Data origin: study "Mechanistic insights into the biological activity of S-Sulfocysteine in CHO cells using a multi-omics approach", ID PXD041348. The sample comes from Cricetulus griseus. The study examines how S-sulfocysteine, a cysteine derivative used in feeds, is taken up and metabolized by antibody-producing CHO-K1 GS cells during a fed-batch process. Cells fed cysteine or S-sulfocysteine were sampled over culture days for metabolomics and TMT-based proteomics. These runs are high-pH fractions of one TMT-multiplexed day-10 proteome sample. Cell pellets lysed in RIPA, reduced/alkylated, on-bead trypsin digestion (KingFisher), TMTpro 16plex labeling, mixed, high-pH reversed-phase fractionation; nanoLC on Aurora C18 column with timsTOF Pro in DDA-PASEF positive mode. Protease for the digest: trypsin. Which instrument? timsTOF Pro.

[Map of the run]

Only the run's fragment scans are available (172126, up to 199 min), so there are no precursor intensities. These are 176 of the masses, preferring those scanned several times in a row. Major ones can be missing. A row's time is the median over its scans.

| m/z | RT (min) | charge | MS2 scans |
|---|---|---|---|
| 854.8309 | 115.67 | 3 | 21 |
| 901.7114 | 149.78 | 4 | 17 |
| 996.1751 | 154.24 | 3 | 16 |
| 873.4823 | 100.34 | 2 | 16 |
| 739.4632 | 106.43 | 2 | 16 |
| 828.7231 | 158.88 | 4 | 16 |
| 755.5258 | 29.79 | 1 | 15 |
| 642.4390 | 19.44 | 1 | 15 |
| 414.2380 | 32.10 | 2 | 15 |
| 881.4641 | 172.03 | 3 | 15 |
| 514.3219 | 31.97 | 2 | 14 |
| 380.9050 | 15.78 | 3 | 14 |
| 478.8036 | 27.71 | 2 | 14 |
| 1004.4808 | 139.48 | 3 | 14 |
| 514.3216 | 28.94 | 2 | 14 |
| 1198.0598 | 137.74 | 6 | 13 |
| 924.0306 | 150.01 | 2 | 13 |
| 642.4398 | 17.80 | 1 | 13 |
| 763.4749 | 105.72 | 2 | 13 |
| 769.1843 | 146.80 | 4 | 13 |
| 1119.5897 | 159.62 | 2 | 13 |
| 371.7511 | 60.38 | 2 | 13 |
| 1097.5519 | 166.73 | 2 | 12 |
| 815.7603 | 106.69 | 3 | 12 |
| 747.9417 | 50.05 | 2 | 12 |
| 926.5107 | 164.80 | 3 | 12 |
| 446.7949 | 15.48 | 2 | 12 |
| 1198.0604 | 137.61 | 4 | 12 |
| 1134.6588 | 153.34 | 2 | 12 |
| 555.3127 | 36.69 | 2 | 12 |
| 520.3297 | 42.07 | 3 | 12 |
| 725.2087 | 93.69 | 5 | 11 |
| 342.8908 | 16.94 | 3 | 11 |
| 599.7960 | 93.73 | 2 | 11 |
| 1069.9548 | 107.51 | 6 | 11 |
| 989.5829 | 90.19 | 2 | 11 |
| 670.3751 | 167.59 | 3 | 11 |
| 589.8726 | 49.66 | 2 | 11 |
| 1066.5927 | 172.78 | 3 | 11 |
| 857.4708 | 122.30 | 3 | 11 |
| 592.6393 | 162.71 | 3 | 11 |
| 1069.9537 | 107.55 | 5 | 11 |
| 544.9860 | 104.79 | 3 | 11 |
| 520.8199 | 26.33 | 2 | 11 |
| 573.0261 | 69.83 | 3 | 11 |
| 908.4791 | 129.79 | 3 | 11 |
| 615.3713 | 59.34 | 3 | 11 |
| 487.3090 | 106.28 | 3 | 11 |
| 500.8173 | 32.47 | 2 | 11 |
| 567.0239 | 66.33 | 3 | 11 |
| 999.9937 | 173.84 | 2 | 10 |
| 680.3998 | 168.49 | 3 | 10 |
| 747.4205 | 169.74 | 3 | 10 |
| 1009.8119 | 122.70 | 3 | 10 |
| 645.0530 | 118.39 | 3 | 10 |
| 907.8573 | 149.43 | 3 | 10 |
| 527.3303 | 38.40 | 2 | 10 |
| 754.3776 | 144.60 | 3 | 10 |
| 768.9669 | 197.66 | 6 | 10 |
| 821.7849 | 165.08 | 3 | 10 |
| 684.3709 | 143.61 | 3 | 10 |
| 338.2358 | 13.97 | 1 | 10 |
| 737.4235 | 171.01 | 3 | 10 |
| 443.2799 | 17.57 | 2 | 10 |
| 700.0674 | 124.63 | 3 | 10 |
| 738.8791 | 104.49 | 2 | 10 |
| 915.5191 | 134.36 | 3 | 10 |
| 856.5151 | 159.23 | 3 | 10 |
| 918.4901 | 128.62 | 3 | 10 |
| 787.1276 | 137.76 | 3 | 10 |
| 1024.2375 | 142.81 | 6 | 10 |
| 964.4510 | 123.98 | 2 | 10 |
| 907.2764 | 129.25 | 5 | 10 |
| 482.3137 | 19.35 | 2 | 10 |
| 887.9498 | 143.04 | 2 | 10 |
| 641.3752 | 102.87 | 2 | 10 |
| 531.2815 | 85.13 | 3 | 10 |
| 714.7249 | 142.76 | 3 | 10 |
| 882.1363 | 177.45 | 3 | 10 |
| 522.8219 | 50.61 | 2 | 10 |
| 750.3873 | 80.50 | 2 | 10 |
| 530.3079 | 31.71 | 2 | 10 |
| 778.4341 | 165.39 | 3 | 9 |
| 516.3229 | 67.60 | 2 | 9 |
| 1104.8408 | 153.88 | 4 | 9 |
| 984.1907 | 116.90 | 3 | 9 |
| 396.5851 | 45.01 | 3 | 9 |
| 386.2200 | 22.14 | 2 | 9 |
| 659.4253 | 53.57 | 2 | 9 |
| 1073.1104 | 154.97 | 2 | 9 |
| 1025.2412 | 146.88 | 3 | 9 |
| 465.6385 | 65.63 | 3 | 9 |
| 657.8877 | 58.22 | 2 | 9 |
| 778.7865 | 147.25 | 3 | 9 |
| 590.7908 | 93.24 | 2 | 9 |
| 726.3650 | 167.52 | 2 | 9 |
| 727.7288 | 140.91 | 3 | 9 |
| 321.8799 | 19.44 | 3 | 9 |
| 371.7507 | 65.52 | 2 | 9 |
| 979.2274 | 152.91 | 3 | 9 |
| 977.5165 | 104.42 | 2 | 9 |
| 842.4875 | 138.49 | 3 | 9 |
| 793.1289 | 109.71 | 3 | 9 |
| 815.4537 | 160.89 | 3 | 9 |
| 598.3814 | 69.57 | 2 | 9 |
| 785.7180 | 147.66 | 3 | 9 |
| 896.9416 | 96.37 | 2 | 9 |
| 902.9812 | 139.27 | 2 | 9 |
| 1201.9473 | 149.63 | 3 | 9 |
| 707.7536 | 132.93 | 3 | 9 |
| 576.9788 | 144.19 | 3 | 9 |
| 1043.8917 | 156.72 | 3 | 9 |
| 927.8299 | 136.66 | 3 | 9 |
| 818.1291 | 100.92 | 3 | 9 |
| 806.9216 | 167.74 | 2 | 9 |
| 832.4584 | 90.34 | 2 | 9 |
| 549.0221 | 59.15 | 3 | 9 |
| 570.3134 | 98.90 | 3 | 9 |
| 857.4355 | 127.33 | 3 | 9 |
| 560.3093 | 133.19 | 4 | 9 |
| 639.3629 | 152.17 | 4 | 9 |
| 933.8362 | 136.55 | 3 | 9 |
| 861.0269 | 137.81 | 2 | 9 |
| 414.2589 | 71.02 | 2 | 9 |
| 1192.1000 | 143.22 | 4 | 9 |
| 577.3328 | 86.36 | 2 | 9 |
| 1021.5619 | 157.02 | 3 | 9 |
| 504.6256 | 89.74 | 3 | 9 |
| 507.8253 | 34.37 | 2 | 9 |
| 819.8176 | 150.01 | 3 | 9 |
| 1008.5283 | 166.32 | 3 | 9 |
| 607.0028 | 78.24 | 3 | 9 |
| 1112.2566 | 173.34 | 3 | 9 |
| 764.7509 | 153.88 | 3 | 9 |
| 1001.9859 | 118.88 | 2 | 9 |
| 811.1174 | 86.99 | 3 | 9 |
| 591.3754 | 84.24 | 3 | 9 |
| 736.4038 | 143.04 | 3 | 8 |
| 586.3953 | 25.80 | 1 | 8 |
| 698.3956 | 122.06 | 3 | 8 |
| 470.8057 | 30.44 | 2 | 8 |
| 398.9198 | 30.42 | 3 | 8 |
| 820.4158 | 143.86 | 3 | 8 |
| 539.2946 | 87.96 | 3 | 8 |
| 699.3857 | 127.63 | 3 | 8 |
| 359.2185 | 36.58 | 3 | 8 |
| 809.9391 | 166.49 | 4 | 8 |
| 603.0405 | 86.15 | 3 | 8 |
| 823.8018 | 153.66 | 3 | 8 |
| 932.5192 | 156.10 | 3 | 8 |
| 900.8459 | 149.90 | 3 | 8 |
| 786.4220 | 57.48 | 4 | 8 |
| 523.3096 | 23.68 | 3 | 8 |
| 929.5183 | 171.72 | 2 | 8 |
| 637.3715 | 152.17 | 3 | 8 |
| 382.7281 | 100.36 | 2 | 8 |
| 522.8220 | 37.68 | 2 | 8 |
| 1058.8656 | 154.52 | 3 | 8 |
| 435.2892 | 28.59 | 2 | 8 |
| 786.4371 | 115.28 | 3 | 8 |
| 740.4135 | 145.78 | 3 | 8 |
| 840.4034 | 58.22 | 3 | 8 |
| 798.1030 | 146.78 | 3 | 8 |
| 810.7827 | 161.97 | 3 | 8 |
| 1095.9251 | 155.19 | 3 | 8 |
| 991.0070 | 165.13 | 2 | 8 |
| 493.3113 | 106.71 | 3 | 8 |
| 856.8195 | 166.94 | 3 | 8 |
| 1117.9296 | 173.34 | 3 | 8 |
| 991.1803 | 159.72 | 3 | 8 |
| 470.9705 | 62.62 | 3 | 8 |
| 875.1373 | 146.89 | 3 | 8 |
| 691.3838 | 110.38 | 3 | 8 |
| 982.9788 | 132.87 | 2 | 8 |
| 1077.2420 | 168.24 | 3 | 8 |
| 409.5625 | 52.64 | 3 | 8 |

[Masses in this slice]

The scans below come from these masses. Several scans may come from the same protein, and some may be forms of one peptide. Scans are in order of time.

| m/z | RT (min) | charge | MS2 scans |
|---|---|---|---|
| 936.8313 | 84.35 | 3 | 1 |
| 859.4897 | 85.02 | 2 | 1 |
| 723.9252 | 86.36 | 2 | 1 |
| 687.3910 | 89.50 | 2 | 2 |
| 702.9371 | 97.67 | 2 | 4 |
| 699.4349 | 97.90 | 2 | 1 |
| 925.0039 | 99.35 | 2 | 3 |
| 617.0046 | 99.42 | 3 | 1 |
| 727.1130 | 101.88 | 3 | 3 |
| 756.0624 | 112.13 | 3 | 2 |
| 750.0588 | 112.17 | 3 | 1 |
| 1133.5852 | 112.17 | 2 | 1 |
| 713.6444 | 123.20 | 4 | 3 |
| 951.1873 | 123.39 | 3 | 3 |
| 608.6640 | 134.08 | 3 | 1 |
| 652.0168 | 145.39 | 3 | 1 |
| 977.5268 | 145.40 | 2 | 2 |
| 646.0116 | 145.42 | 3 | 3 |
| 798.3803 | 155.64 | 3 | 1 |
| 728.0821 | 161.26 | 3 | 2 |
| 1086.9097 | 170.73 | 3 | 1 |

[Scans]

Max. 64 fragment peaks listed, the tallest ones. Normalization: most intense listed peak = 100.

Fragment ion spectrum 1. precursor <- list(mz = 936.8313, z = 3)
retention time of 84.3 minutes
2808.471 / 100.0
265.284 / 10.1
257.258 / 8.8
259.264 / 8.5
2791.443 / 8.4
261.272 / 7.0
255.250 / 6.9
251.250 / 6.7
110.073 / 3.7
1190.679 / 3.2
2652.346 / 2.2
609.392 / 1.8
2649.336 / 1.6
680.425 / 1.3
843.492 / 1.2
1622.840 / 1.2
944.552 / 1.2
Candidate: (tmtpro)-GAQVNAVNQNGC(cam)TPLHYAASK(tmtpro), 90%
Source protein: 26S proteasome non-ATPase regulatory subunit 10 (Psmd10, A0A061HY35)
Marked peaks: 2808.471 is precursor+, 110.073 is imm H, 1190.679 is y8+, 609.392 is y3+, 680.425 is y4+, 843.492 is y5+, 1622.840 is y12+, 944.552 is b7+

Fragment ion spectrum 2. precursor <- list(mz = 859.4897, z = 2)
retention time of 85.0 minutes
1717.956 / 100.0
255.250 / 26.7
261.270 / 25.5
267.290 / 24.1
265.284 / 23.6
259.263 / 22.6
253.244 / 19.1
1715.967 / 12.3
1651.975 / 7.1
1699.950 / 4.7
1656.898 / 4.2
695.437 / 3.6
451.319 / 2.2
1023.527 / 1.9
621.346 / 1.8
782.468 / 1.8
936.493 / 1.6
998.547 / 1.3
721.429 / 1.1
Candidate: (tmtpro)-NTTVSESPFK(tmtpro), 90%
Source protein: inorganic diphosphatase (I79_006047, G3H6S8)
Marked peaks: 1717.956 is precursor+, 695.437 is y3+, 451.319 is y1+, 1023.527 is b7+, 621.346 is b3+, 782.468 is y4+, 936.493 is b6+, 998.547 is y6+

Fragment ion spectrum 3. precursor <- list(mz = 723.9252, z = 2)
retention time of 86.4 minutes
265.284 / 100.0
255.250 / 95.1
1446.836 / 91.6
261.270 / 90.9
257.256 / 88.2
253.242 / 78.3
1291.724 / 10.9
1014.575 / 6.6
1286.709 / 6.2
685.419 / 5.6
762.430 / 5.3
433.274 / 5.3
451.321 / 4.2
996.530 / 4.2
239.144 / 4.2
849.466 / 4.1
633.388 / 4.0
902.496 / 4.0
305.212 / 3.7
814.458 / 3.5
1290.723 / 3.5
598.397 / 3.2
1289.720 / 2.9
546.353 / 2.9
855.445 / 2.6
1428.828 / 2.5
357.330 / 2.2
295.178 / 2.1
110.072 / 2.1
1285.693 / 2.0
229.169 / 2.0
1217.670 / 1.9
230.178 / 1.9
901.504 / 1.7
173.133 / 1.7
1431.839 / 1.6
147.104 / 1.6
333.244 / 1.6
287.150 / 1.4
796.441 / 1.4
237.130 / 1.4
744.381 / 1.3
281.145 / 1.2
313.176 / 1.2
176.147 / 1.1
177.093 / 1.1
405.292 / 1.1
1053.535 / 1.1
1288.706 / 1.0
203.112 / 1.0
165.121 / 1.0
Candidate: (tmtpro)-QLSESFK(tmtpro), 90%
Source protein: FACT complex subunit SSRP1 (Ssrp1, G3HRJ1)
Marked peaks: 1446.836 is precursor+, 1014.575 is y6+, 685.419 is y3+, 762.430 is b4+, 433.274 is b1+, 451.321 is y1+, 996.530 is b6+, 849.466 is b5+, 633.388 is b3+, 305.212 is whole tag, 814.458 is y4+, 598.397 is y2+, 546.353 is b2+, 901.504 is y5+, 796.441 is y4-H2O+

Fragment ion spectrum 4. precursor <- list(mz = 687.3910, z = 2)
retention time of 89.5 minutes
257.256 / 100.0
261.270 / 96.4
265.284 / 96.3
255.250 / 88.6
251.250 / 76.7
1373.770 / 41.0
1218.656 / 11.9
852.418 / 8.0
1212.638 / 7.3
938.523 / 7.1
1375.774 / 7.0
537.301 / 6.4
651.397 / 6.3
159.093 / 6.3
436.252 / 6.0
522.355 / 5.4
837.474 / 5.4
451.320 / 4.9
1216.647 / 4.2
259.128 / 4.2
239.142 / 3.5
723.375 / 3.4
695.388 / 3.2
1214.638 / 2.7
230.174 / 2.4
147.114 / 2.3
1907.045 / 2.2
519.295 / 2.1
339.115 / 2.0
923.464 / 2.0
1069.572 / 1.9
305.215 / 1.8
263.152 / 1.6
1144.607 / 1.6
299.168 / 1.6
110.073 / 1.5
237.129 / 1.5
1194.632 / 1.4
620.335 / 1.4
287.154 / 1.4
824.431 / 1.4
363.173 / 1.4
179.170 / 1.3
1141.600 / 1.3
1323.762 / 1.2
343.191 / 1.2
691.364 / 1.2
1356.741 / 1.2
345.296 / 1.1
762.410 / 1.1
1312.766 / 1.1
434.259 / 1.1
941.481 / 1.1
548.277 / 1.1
Candidate: no confident match

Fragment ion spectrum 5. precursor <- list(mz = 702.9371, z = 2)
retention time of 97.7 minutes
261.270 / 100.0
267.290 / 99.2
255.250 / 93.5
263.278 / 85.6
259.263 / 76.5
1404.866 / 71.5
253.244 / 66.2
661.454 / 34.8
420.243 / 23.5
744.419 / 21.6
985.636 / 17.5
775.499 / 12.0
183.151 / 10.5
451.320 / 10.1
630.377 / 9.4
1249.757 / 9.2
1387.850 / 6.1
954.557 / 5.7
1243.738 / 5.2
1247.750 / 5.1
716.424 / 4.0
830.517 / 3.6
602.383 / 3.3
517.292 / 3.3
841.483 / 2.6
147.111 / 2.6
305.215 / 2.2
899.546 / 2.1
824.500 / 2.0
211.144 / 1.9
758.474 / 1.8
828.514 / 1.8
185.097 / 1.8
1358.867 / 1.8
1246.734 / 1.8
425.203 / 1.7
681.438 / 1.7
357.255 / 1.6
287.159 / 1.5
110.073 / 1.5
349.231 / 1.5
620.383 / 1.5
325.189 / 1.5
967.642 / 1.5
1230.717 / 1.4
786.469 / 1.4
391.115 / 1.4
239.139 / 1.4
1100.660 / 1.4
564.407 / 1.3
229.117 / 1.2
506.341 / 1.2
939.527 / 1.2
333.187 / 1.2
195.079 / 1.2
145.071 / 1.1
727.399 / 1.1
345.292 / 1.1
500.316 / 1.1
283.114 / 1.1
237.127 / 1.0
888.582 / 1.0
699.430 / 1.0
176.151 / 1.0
Candidate: (tmtpro)-DPLNPIK(tmtpro), 99%
Source protein: inorganic diphosphatase (I79_006047, G3H6S8)
Marked peaks: 1404.866 is precursor+, 661.454 is y3+, 420.243 is b1+, 744.419 is b4+, 985.636 is y6+, 775.499 is y4+, 451.320 is y1+, 630.377 is b3+, 954.557 is b6+, 716.424 is a4+, 602.383 is a3+, 517.292 is b2+, 305.215 is whole tag, 758.474 is y4-NH3+, 564.407 is y2+, 727.399 is b4-NH3+, 888.582 is y5+

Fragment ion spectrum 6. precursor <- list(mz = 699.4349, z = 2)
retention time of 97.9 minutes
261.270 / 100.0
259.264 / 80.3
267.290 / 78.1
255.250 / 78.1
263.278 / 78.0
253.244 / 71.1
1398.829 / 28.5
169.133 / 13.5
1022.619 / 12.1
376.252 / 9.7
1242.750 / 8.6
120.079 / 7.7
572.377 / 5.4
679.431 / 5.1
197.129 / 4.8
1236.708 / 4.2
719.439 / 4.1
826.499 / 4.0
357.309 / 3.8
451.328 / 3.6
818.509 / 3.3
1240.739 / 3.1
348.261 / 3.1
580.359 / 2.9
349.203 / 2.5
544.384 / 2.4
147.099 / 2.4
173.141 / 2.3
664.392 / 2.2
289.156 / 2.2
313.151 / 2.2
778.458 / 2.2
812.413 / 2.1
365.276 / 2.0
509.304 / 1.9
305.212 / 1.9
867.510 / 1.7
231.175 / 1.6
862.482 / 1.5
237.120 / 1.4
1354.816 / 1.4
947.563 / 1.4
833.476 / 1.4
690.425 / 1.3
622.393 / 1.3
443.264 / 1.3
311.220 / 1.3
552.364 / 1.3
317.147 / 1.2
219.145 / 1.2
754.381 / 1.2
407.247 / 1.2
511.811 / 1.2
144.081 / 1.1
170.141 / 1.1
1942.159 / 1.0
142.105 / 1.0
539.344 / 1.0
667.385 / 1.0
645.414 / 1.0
Candidate: (tmtpro)-APVFVEK(tmtpro), 90%
Source protein: Palladin (LOC100762600, A0A8C2QF18)
Marked peaks: 1022.619 is y6+, 376.252 is b1+, 120.079 is imm F, 572.377 is b3+, 679.431 is y3+, 719.439 is b4+, 826.499 is y4+, 451.328 is y1+, 818.509 is b5+, 348.261 is a1+, 580.359 is y2+, 544.384 is a3+, 305.212 is whole tag, 947.563 is b6+, 690.425 is precursor-H2O++, 511.811 is y6++

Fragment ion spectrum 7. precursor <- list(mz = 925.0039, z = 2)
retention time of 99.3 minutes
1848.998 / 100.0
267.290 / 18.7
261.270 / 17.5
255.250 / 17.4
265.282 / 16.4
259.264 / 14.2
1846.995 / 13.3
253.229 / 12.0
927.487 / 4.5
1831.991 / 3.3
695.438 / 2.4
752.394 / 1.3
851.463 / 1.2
Candidate: (tmtpro)-MNTTVSESPFK(tmtpro), 90%
Source protein: inorganic diphosphatase (I79_006047, G3H6S8)
Marked peaks: 1848.998 is precursor+, 695.438 is y3+, 752.394 is b4+, 851.463 is b5+

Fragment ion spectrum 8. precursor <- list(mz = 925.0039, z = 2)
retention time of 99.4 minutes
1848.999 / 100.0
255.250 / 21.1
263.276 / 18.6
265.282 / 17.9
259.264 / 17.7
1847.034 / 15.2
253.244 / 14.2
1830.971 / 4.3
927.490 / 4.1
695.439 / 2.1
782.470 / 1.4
Candidate: (tmtpro)-MNTTVSESPFK(tmtpro), 60%
Source protein: inorganic diphosphatase (I79_006047, G3H6S8), if the peptide is right
Marked peaks: 1848.999 is precursor+, 695.439 is y3+, 782.470 is y4+

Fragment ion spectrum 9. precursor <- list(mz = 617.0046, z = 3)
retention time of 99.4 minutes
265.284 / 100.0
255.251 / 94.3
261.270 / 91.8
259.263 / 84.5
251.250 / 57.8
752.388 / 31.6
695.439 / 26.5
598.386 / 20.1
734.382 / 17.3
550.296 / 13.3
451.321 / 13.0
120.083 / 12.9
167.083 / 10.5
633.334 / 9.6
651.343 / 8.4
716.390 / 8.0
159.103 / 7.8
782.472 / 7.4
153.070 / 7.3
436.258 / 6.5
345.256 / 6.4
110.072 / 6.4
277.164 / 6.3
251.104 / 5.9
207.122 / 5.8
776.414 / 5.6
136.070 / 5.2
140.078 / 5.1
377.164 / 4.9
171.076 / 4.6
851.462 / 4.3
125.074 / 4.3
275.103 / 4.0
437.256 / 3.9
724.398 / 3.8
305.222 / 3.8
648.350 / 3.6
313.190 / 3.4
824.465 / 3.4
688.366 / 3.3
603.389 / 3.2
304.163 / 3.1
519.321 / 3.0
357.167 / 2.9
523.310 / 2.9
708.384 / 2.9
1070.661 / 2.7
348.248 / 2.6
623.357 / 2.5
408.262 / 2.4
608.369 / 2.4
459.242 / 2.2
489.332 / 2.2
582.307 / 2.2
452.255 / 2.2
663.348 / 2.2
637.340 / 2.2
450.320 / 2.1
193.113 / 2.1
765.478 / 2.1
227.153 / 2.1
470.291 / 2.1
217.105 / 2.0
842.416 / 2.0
The same neutral mass as scan 7, in a different charge state and at about the same time. Recurring here: that scan's b4+, b5+ and y3+.
Candidate: (tmtpro)-MNTTVSESPFK(tmtpro), 99%
Source protein: inorganic diphosphatase (I79_006047, G3H6S8)
Marked peaks: 752.388 is b4+, 695.439 is y3+, 598.386 is y2+, 734.382 is b4-H2O+, 550.296 is b2+, 451.321 is y1+, 120.083 is imm F, 633.334 is b3-H2O+, 651.343 is b3+, 782.472 is y4+, 436.258 is b1+, 851.462 is b5+, 724.398 is a4+, 408.262 is a1+

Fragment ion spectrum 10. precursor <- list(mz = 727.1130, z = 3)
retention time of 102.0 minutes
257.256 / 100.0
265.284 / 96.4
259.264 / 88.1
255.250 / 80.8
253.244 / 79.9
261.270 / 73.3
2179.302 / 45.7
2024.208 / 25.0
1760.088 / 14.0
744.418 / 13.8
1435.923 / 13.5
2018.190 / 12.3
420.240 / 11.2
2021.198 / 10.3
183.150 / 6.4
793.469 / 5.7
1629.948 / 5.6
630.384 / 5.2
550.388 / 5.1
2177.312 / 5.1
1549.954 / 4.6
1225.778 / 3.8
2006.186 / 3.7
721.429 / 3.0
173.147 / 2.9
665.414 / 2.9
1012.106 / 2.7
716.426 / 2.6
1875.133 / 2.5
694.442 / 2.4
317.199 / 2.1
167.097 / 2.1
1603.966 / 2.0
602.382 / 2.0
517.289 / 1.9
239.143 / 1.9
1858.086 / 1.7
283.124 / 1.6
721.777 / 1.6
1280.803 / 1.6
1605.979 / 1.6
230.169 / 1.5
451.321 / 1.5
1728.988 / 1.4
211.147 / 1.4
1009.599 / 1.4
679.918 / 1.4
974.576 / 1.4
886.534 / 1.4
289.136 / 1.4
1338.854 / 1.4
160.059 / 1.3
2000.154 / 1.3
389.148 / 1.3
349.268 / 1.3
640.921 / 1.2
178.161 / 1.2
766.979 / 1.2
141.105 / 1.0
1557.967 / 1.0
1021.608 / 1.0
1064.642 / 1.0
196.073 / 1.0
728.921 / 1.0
Compared with scan 5, this peptide measures about 774.46 Da heavier. The peaks in common include scan 5's b1+, b2+, b3+, b4+ and y1+. Moved by the same mass: scan 5's b6+ to 1728.988 (b10+ here), y2+ to 1338.854 (y6+ here), y3+ to 1435.923 (y7+ here), y4+ to 1549.954 (y8+ here), y6+ to 1760.088 (y10+ here).
Candidate: (tmtpro)-DPLNPIK(tmtpro)QDVK(tmtpro), 90%
Source protein: inorganic diphosphatase (I79_006047, G3H6S8)
Marked peaks: 1760.088 is y10+, 744.418 is b4+, 1435.923 is y7+, 420.240 is b1+, 793.469 is y4+, 1629.948 is b9+, 630.384 is b3+, 550.388 is y2+, 1549.954 is y8+, 1225.778 is y5+, 721.429 is precursor-NH3+++, 665.414 is y3+, 716.426 is a4+, 602.382 is a3+, 517.289 is b2+, 451.321 is y1+, 1728.988 is b10+, 1338.854 is y6+, 766.979 is y8-NH3++

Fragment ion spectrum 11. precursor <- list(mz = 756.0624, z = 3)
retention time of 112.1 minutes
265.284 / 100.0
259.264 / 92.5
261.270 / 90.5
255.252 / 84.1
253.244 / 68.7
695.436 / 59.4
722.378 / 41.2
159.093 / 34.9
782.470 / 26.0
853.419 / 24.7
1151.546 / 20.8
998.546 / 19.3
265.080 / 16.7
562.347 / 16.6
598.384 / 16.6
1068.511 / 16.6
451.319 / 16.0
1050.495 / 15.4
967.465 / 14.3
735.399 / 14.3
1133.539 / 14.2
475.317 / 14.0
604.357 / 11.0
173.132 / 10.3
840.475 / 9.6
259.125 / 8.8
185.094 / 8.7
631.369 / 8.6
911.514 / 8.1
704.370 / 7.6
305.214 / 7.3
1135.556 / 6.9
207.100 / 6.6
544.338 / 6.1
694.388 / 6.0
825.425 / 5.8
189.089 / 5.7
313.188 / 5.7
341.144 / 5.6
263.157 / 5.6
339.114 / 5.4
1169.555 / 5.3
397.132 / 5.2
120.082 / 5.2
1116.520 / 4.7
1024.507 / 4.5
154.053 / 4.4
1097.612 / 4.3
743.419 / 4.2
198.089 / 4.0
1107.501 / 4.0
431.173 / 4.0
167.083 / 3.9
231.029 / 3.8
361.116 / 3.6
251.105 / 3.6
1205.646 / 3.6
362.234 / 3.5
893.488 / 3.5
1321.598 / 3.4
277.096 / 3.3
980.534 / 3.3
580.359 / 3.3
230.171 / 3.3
Compared with scan 9, the neutral mass is about 417.17 Da heavier. Shared peaks include that scan's y1+, y2+, y3+ and y4+. Shifted by that mass: scan 9's b1+ to 853.419 (b5+ here), b2+ to 967.465 (b6+ here), b3+ to 1068.511 (b7+ here), b4+ to 1169.555 (b8+ here).
Candidate: (tmtpro)-GISC(cam)MNTTVSESPFK(tmtpro), 99%
Source protein: inorganic diphosphatase (I79_006047, G3H6S8)
Marked peaks: 695.436 is y3+, 722.378 is b4+, 782.470 is y4+, 853.419 is b5+, 1151.546 is b8-H2O+, 998.546 is y6+, 562.347 is b3+, 598.384 is y2+, 1068.511 is b7+, 451.319 is y1+, 1050.495 is b7-H2O+, 967.465 is b6+, 475.317 is b2+, 911.514 is y5+, 704.370 is b4-H2O+, 305.214 is whole tag, 544.338 is b3-H2O+, 694.388 is a4+, 825.425 is a5+, 1169.555 is b8+, 120.082 is imm F, 1097.612 is y7+, 362.234 is b1+, 893.488 is y5-H2O+, 980.534 is y6-H2O+
Another precursor seems to contribute: (tmtpro)-LGEMWNNTAADDK(tmtpro)QPYEK(tmtpro) (4+, m/z 756.40): 580.359 is y2+, 604.357 is b3+, 735.399 is b4+, 743.419 is y3+, 840.475 is y4+

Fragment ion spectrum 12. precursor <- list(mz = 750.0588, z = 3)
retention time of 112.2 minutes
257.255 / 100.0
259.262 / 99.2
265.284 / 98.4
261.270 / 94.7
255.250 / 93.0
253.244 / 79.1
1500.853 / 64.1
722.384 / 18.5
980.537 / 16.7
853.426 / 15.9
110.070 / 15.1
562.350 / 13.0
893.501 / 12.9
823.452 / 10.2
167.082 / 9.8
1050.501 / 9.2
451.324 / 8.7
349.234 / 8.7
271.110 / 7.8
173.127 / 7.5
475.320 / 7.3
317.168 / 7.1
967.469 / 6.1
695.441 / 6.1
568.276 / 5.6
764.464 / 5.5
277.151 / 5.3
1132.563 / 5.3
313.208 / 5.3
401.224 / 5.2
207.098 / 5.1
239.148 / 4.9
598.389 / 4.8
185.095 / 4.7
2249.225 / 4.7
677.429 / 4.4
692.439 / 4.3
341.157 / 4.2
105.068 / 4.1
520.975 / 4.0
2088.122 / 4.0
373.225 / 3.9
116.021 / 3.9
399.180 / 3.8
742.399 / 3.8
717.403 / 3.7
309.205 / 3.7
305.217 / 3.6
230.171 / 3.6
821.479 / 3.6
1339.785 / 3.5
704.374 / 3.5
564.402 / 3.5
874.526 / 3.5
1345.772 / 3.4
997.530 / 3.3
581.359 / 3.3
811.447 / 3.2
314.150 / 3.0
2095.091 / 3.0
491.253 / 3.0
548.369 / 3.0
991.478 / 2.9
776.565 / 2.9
Candidate: (tmtpro)-GISC(cam)MNTTVSES(-h2o)PFK(tmtpro), 35%
Source protein: inorganic diphosphatase (I79_006047, G3H6S8), if the peptide is right
Marked peaks: 722.384 is b4+, 980.537 is y6+, 853.426 is b5+, 562.350 is b3+, 893.501 is y5+, 1050.501 is b7-H2O+, 451.324 is y1+, 475.320 is b2+, 967.469 is b6+, 695.441 is y3+, 764.464 is y4+, 598.389 is y2+, 677.429 is y3-H2O+, 305.217 is whole tag, 704.374 is b4-H2O+, 581.359 is y2-NH3+

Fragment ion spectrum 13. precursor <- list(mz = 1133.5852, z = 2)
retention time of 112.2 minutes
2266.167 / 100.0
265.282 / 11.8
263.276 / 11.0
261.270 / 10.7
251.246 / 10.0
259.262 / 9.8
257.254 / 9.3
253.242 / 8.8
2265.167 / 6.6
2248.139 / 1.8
Candidate: (tmtpro)-GISC(cam)MNTTVSESPFK(tmtpro), 60%
Source protein: inorganic diphosphatase (I79_006047, G3H6S8), if the peptide is right
Marked peaks: 2266.167 is precursor+

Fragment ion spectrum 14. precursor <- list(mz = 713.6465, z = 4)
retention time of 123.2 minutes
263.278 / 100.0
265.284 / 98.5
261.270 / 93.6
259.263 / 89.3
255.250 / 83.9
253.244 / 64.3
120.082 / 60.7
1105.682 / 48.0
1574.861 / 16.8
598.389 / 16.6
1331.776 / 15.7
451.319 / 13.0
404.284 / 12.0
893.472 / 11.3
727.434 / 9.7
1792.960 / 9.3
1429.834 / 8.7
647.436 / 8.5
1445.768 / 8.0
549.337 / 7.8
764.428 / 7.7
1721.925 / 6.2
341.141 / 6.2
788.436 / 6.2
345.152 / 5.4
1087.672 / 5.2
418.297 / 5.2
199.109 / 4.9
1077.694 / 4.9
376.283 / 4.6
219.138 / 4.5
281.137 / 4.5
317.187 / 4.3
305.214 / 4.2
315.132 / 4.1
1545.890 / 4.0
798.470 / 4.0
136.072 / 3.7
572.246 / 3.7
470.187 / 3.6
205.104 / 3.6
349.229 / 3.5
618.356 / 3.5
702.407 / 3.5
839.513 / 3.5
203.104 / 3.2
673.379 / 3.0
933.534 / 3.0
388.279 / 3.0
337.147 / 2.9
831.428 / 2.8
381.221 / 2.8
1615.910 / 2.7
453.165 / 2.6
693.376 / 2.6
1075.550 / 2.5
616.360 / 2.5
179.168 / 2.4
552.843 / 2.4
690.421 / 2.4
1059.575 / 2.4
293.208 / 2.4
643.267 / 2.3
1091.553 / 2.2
Candidate: (tmtpro)-VPDGK(tmtpro)PENEFAFNAEFK(tmtpro), 90%
Source protein: inorganic diphosphatase (I79_006047, G3H6S8)
Marked peaks: 120.082 is imm F, 1105.682 is b5+, 1574.861 is b9+, 598.389 is y2+, 1331.776 is b7+, 451.319 is y1+, 404.284 is b1+, 727.434 is y3+, 1792.960 is b11+, 1721.925 is b10+, 1087.672 is b5-H2O+, 1077.694 is a5+, 376.283 is a1+, 305.214 is whole tag, 798.470 is y4+, 470.187 is int. PENE, 702.407 is int. PDGK(tmtpro), 673.379 is b4+, 616.360 is b3+, 1059.575 is y6+

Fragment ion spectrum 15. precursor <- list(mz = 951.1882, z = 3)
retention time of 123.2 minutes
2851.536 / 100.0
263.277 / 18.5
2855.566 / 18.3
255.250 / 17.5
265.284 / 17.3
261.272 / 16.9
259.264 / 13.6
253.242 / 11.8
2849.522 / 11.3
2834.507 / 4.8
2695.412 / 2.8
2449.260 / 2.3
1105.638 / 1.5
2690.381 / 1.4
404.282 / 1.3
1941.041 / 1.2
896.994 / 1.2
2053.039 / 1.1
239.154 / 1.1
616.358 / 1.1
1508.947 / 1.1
Candidate: (tmtpro)-VPDGK(tmtpro)PENEFAFNAEFK(tmtpro), 60%
Source protein: inorganic diphosphatase (I79_006047, G3H6S8), if the peptide is right
Marked peaks: 2851.536 is precursor+, 404.282 is b1+, 896.994 is b11++, 616.358 is b3+

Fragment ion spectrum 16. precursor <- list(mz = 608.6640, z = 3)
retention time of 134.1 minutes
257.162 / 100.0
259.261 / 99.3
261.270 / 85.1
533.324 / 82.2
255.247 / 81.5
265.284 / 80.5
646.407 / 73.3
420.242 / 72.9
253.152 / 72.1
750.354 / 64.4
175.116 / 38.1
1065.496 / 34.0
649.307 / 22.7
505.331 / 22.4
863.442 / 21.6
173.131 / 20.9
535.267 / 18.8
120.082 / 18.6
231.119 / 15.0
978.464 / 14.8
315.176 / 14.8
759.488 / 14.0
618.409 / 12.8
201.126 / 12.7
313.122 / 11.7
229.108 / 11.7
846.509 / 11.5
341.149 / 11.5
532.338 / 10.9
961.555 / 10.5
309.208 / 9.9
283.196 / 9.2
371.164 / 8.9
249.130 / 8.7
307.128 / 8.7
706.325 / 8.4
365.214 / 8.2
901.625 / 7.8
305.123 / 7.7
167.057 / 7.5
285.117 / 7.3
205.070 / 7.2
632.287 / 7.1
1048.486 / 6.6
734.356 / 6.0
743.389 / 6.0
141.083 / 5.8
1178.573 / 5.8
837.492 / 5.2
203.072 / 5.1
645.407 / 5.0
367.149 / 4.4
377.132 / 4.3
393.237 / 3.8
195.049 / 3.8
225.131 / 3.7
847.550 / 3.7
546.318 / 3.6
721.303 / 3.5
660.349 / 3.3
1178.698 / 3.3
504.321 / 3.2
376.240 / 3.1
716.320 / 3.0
Candidate: (tmtpro)-DILLSDLTNC(cam)TVR, 99%
Source protein: Tubulin-specific chaperone C (Tbcc, A0A3L7IKZ1)
Marked peaks: 257.162 is y2-NH3+, 533.324 is b2+, 646.407 is b3+, 420.242 is b1+, 750.354 is y6+, 175.116 is y1+, 1065.496 is y9+, 649.307 is y5+, 505.331 is a2+, 863.442 is y7+, 535.267 is y4+, 978.464 is y8+, 759.488 is b4+, 618.409 is a3+, 846.509 is b5+, 961.555 is b6+, 632.287 is y5-NH3+, 1048.486 is y9-NH3+, 1178.573 is y10+

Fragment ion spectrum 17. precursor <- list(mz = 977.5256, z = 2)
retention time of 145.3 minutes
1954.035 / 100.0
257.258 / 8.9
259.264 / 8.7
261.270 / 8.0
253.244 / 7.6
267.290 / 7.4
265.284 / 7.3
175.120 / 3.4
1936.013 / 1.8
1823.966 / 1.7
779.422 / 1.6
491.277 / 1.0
Candidate: (tmtpro)-ADVIQATGDAIC(cam)IFR, 60%
Source protein: FACT complex subunit SSRP1 (Ssrp1, G3HRJ1), if the peptide is right
Marked peaks: 1954.035 is precursor+, 175.120 is y1+, 779.422 is y6+, 491.277 is b2+

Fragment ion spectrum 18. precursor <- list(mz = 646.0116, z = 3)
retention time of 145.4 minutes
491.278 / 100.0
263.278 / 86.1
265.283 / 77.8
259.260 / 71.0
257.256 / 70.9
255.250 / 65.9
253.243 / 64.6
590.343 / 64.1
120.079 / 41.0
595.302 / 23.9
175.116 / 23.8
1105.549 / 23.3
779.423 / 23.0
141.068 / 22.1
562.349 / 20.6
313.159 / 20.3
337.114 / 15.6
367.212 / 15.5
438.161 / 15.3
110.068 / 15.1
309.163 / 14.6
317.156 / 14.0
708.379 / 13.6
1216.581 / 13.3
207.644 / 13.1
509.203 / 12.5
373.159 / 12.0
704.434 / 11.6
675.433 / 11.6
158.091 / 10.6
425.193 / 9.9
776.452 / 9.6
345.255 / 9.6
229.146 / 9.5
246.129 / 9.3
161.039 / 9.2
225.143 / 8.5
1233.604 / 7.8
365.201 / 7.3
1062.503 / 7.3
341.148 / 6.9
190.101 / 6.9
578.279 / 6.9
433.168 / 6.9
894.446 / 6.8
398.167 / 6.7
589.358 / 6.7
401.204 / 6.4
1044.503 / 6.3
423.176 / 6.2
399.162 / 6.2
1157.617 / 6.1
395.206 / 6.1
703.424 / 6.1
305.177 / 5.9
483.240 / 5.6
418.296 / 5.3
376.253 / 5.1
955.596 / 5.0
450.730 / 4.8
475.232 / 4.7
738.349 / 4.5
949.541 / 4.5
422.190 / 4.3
Candidate: (tmtpro)-ADVIQAT(-h2o)GDAIC(cam)IFR, 80%
Source protein: FACT complex subunit SSRP1 (Ssrp1, G3HRJ1), if the peptide is right
Marked peaks: 491.278 is b2+, 590.343 is b3+, 120.079 is imm F, 595.302 is y4+, 175.116 is y1+, 1105.549 is y10+, 779.423 is y6+, 562.349 is a3+, 708.379 is y5+, 1216.581 is y11-NH3+, 675.433 is a4+, 158.091 is y1-NH3+, 1233.604 is y11+, 578.279 is y4-NH3+, 894.446 is y7+, 1157.617 is b9+, 703.424 is b4+, 376.253 is b1+

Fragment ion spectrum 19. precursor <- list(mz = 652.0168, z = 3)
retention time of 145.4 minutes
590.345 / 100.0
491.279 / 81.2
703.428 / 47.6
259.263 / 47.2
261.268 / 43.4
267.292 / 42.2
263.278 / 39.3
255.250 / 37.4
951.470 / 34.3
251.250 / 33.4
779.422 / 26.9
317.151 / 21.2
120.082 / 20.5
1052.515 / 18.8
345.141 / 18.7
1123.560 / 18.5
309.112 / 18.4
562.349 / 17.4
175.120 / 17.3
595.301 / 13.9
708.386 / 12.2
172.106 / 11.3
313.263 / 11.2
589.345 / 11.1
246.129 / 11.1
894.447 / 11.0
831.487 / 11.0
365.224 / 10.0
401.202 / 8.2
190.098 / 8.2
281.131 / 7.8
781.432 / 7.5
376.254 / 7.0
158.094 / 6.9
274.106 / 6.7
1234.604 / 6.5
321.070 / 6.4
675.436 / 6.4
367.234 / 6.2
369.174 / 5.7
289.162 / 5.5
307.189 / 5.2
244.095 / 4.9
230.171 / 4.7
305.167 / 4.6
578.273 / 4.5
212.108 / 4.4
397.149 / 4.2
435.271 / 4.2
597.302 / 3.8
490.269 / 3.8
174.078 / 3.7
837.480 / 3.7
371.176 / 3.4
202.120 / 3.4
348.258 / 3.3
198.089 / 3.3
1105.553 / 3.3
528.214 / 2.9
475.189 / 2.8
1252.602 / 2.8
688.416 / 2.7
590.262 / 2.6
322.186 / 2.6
Candidate: (tmtpro)-ADVIQATGDAIC(cam)IFR, 99%
Source protein: FACT complex subunit SSRP1 (Ssrp1, G3HRJ1)
Marked peaks: 590.345 is b3+, 491.279 is b2+, 703.428 is b4+, 951.470 is y8+, 779.422 is y6+, 120.082 is imm F, 1052.515 is y9+, 345.141 is int. ATGD, 1123.560 is y10+, 562.349 is a3+, 175.120 is y1+, 595.301 is y4+, 708.386 is y5+, 894.447 is y7+, 831.487 is b5+, 376.254 is b1+, 158.094 is y1-NH3+, 675.436 is a4+, 578.273 is y4-NH3+, 435.271 is y3+, 348.258 is a1+, 1105.553 is y10-H2O+, 322.186 is y2+

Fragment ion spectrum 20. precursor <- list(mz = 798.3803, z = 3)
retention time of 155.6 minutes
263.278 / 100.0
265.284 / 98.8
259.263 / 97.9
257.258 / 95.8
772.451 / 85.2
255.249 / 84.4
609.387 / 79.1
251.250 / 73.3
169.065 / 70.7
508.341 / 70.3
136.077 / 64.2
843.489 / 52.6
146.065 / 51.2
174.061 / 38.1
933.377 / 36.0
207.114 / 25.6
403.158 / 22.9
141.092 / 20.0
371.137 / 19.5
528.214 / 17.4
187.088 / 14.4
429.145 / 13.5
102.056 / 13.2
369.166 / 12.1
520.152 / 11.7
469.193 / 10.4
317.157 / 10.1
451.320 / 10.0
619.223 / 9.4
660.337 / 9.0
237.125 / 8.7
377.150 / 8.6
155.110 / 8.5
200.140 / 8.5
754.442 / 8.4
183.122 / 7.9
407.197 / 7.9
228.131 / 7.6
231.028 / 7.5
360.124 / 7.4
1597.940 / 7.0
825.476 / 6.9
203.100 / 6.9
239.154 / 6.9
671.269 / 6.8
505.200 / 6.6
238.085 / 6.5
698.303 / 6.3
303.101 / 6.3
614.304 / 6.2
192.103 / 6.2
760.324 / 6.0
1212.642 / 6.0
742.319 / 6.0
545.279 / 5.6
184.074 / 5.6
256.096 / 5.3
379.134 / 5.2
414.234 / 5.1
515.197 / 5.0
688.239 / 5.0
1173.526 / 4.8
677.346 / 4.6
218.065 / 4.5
Candidate: (ac)-MEGC(cam)VSNLMVC(cam)NLAYTGK(tmtpro), 99%
Source protein: 26S proteasome non-ATPase regulatory subunit 10 (Psmd10, A0A061HY35)
Marked peaks: 772.451 is y4+, 609.387 is y3+, 508.341 is y2+, 136.077 is imm Y, 843.489 is y5+, 146.065 is a1+, 174.061 is b1+, 933.377 is b8+, 102.056 is imm E, 520.152 is b4+, 451.320 is y1+, 619.223 is b5+, 754.442 is y4-H2O+, 360.124 is b3+, 825.476 is y5-H2O+, 303.101 is b2+, 1212.642 is y8-H2O+, 414.234 is int. VSNL, 688.239 is b6-H2O+

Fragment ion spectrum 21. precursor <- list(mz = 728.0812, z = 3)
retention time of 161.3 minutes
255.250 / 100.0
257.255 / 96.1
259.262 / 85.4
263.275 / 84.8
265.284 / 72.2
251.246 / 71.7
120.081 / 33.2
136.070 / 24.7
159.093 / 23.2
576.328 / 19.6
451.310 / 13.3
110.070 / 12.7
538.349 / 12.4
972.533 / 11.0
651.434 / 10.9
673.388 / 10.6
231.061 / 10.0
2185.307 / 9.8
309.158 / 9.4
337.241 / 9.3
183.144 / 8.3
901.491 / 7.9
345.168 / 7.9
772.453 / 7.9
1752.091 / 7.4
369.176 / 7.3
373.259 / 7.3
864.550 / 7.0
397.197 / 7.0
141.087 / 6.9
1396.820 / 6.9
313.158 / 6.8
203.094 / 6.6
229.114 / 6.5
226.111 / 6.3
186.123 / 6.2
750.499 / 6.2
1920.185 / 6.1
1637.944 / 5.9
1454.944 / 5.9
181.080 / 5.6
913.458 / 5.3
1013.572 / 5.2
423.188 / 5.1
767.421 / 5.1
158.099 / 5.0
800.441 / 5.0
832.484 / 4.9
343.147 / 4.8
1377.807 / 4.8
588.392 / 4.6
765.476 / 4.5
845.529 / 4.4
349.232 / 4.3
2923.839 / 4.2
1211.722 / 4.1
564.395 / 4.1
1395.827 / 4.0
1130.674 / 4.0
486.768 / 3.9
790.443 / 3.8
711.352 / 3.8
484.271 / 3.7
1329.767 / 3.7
Candidate: (tmtpro)-GVDPVEAFAQNVLSK(tmtpro), 90%
Source protein: FACT complex subunit SSRP1 (Ssrp1, G3HRJ1)
Marked peaks: 120.081 is imm F, 576.328 is b3+, 538.349 is y2+, 972.533 is b7+, 651.434 is y3+, 673.388 is b4+, 901.491 is b6+, 772.453 is b5+, 864.550 is y5+, 750.499 is y4+

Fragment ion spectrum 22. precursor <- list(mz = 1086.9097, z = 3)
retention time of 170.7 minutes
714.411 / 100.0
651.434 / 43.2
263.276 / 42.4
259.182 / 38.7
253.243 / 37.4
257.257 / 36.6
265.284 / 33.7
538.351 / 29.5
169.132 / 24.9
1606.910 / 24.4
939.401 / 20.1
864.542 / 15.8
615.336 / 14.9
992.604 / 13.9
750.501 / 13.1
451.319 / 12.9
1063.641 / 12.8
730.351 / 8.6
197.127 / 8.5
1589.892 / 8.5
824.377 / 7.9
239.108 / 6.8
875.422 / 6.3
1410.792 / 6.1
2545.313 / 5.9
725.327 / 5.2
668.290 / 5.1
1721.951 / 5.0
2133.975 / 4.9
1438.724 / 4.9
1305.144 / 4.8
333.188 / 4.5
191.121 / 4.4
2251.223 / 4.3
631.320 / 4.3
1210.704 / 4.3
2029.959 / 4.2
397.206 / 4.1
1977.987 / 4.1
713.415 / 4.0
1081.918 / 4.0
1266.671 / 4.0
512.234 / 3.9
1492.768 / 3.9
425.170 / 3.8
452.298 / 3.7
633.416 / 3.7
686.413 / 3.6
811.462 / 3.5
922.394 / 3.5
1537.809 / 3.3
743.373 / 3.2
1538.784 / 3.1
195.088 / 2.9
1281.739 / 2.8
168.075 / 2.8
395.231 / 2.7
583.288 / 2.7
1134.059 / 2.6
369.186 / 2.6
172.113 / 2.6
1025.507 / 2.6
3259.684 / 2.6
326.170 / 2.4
Compared with scan 21, this peptide measures about 1076.49 Da heavier. Recurring here: scan 21's y2+, y3+, y4+ and y5+. Shifted by that mass: that scan's b6+ to 1977.987 (b15+ here).
Candidate: (tmtpro)-FYVPPTQEDGVDPVEAFAQNVLSK(tmtpro), 99%
Source protein: FACT complex subunit SSRP1 (Ssrp1, G3HRJ1)
Marked peaks: 714.411 is b3+, 651.434 is y3+, 538.351 is y2+, 169.132 is int. VP-CO, 1606.910 is y12+, 864.542 is y5+, 615.336 is b2+, 992.604 is y6+, 750.501 is y4+, 451.319 is y1+, 1063.641 is y7+, 197.127 is int. VP, 1589.892 is y12-NH3+, 1410.792 is y10+, 2545.313 is y21+, 668.290 is int. PPTQED, 1721.951 is y13+, 1438.724 is b10+, 1210.704 is y8+, 397.206 is int. PVEA, 1977.987 is b15+, 1266.671 is b8+, 633.416 is y3-H2O+, 686.413 is a3+, 811.462 is b4+, 1537.809 is b11+, 1281.739 is y9+, 395.231 is int. VPPT, 326.170 is int. PVE

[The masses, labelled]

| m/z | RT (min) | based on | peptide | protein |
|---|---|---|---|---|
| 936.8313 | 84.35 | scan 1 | (tmtpro)-GAQVNAVNQNGC(cam)TPLHYAASK(tmtpro) | Psmd10 |
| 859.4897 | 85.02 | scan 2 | (tmtpro)-NTTVSESPFK(tmtpro) | inorganic diphosphatase (G3H6S8) |
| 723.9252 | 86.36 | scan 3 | (tmtpro)-QLSESFK(tmtpro) | Ssrp1 |
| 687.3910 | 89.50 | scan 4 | no label | - |
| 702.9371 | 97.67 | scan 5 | (tmtpro)-DPLNPIK(tmtpro) | inorganic diphosphatase (G3H6S8) |
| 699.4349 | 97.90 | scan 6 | (tmtpro)-APVFVEK(tmtpro) | Palladin (A0A8C2QF18) |
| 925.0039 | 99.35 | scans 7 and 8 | (tmtpro)-MNTTVSESPFK(tmtpro) | inorganic diphosphatase (G3H6S8) |
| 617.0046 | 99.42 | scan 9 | (tmtpro)-MNTTVSESPFK(tmtpro) | inorganic diphosphatase (G3H6S8) |
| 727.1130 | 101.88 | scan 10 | (tmtpro)-DPLNPIK(tmtpro)QDVK(tmtpro) | inorganic diphosphatase (G3H6S8) |
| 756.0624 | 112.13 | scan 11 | (tmtpro)-GISC(cam)MNTTVSESPFK(tmtpro) | inorganic diphosphatase (G3H6S8) |
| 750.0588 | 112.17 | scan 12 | (tmtpro)-GISC(cam)MNTTVSES(-h2o)PFK(tmtpro) (only a guess) | inorganic diphosphatase (G3H6S8), if the peptide is right |
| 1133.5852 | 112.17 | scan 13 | (tmtpro)-GISC(cam)MNTTVSESPFK(tmtpro) (uncertain) | inorganic diphosphatase (G3H6S8), if the peptide is right |
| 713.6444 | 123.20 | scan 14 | (tmtpro)-VPDGK(tmtpro)PENEFAFNAEFK(tmtpro) | inorganic diphosphatase (G3H6S8) |
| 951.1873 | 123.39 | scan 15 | (tmtpro)-VPDGK(tmtpro)PENEFAFNAEFK(tmtpro) (uncertain) | inorganic diphosphatase (G3H6S8), if the peptide is right |
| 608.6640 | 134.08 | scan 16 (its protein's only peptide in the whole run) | (tmtpro)-DILLSDLTNC(cam)TVR | Tbcc (rests on one peptide) |
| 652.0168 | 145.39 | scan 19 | (tmtpro)-ADVIQATGDAIC(cam)IFR | Ssrp1 |
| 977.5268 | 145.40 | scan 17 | (tmtpro)-ADVIQATGDAIC(cam)IFR (uncertain) | Ssrp1, if the peptide is right |
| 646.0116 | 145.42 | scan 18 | (tmtpro)-ADVIQAT(-h2o)GDAIC(cam)IFR (uncertain) | Ssrp1, if the peptide is right |
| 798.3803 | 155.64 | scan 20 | (ac)-MEGC(cam)VSNLMVC(cam)NLAYTGK(tmtpro) | Psmd10 |
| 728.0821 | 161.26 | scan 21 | (tmtpro)-GVDPVEAFAQNVLSK(tmtpro) | Ssrp1 |
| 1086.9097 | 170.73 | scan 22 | (tmtpro)-FYVPPTQEDGVDPVEAFAQNVLSK(tmtpro) | Ssrp1 |

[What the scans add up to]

- Scans 1 and 20: 2 peptides of 26S proteasome non-ATPase regulatory subunit 10 (Psmd10, A0A061HY35). These scans cover residues 1-18 and 96-116 of its 226 residues.
- Scans 2, 5, 7, 9, 10, 11 and 14: 6 peptides of inorganic diphosphatase (I79_006047, G3H6S8). These scans cover residues 46-56, 177-193 and 221-235 of its 329 residues. Scans 8, 12, 13 and 15 may belong here too.
- Scans 3, 19, 21 and 22: 4 peptides of FACT complex subunit SSRP1 (Ssrp1, G3HRJ1). These scans cover residues 165-203 and 655-661 of its 709 residues. Scans 17 and 18 may belong here too.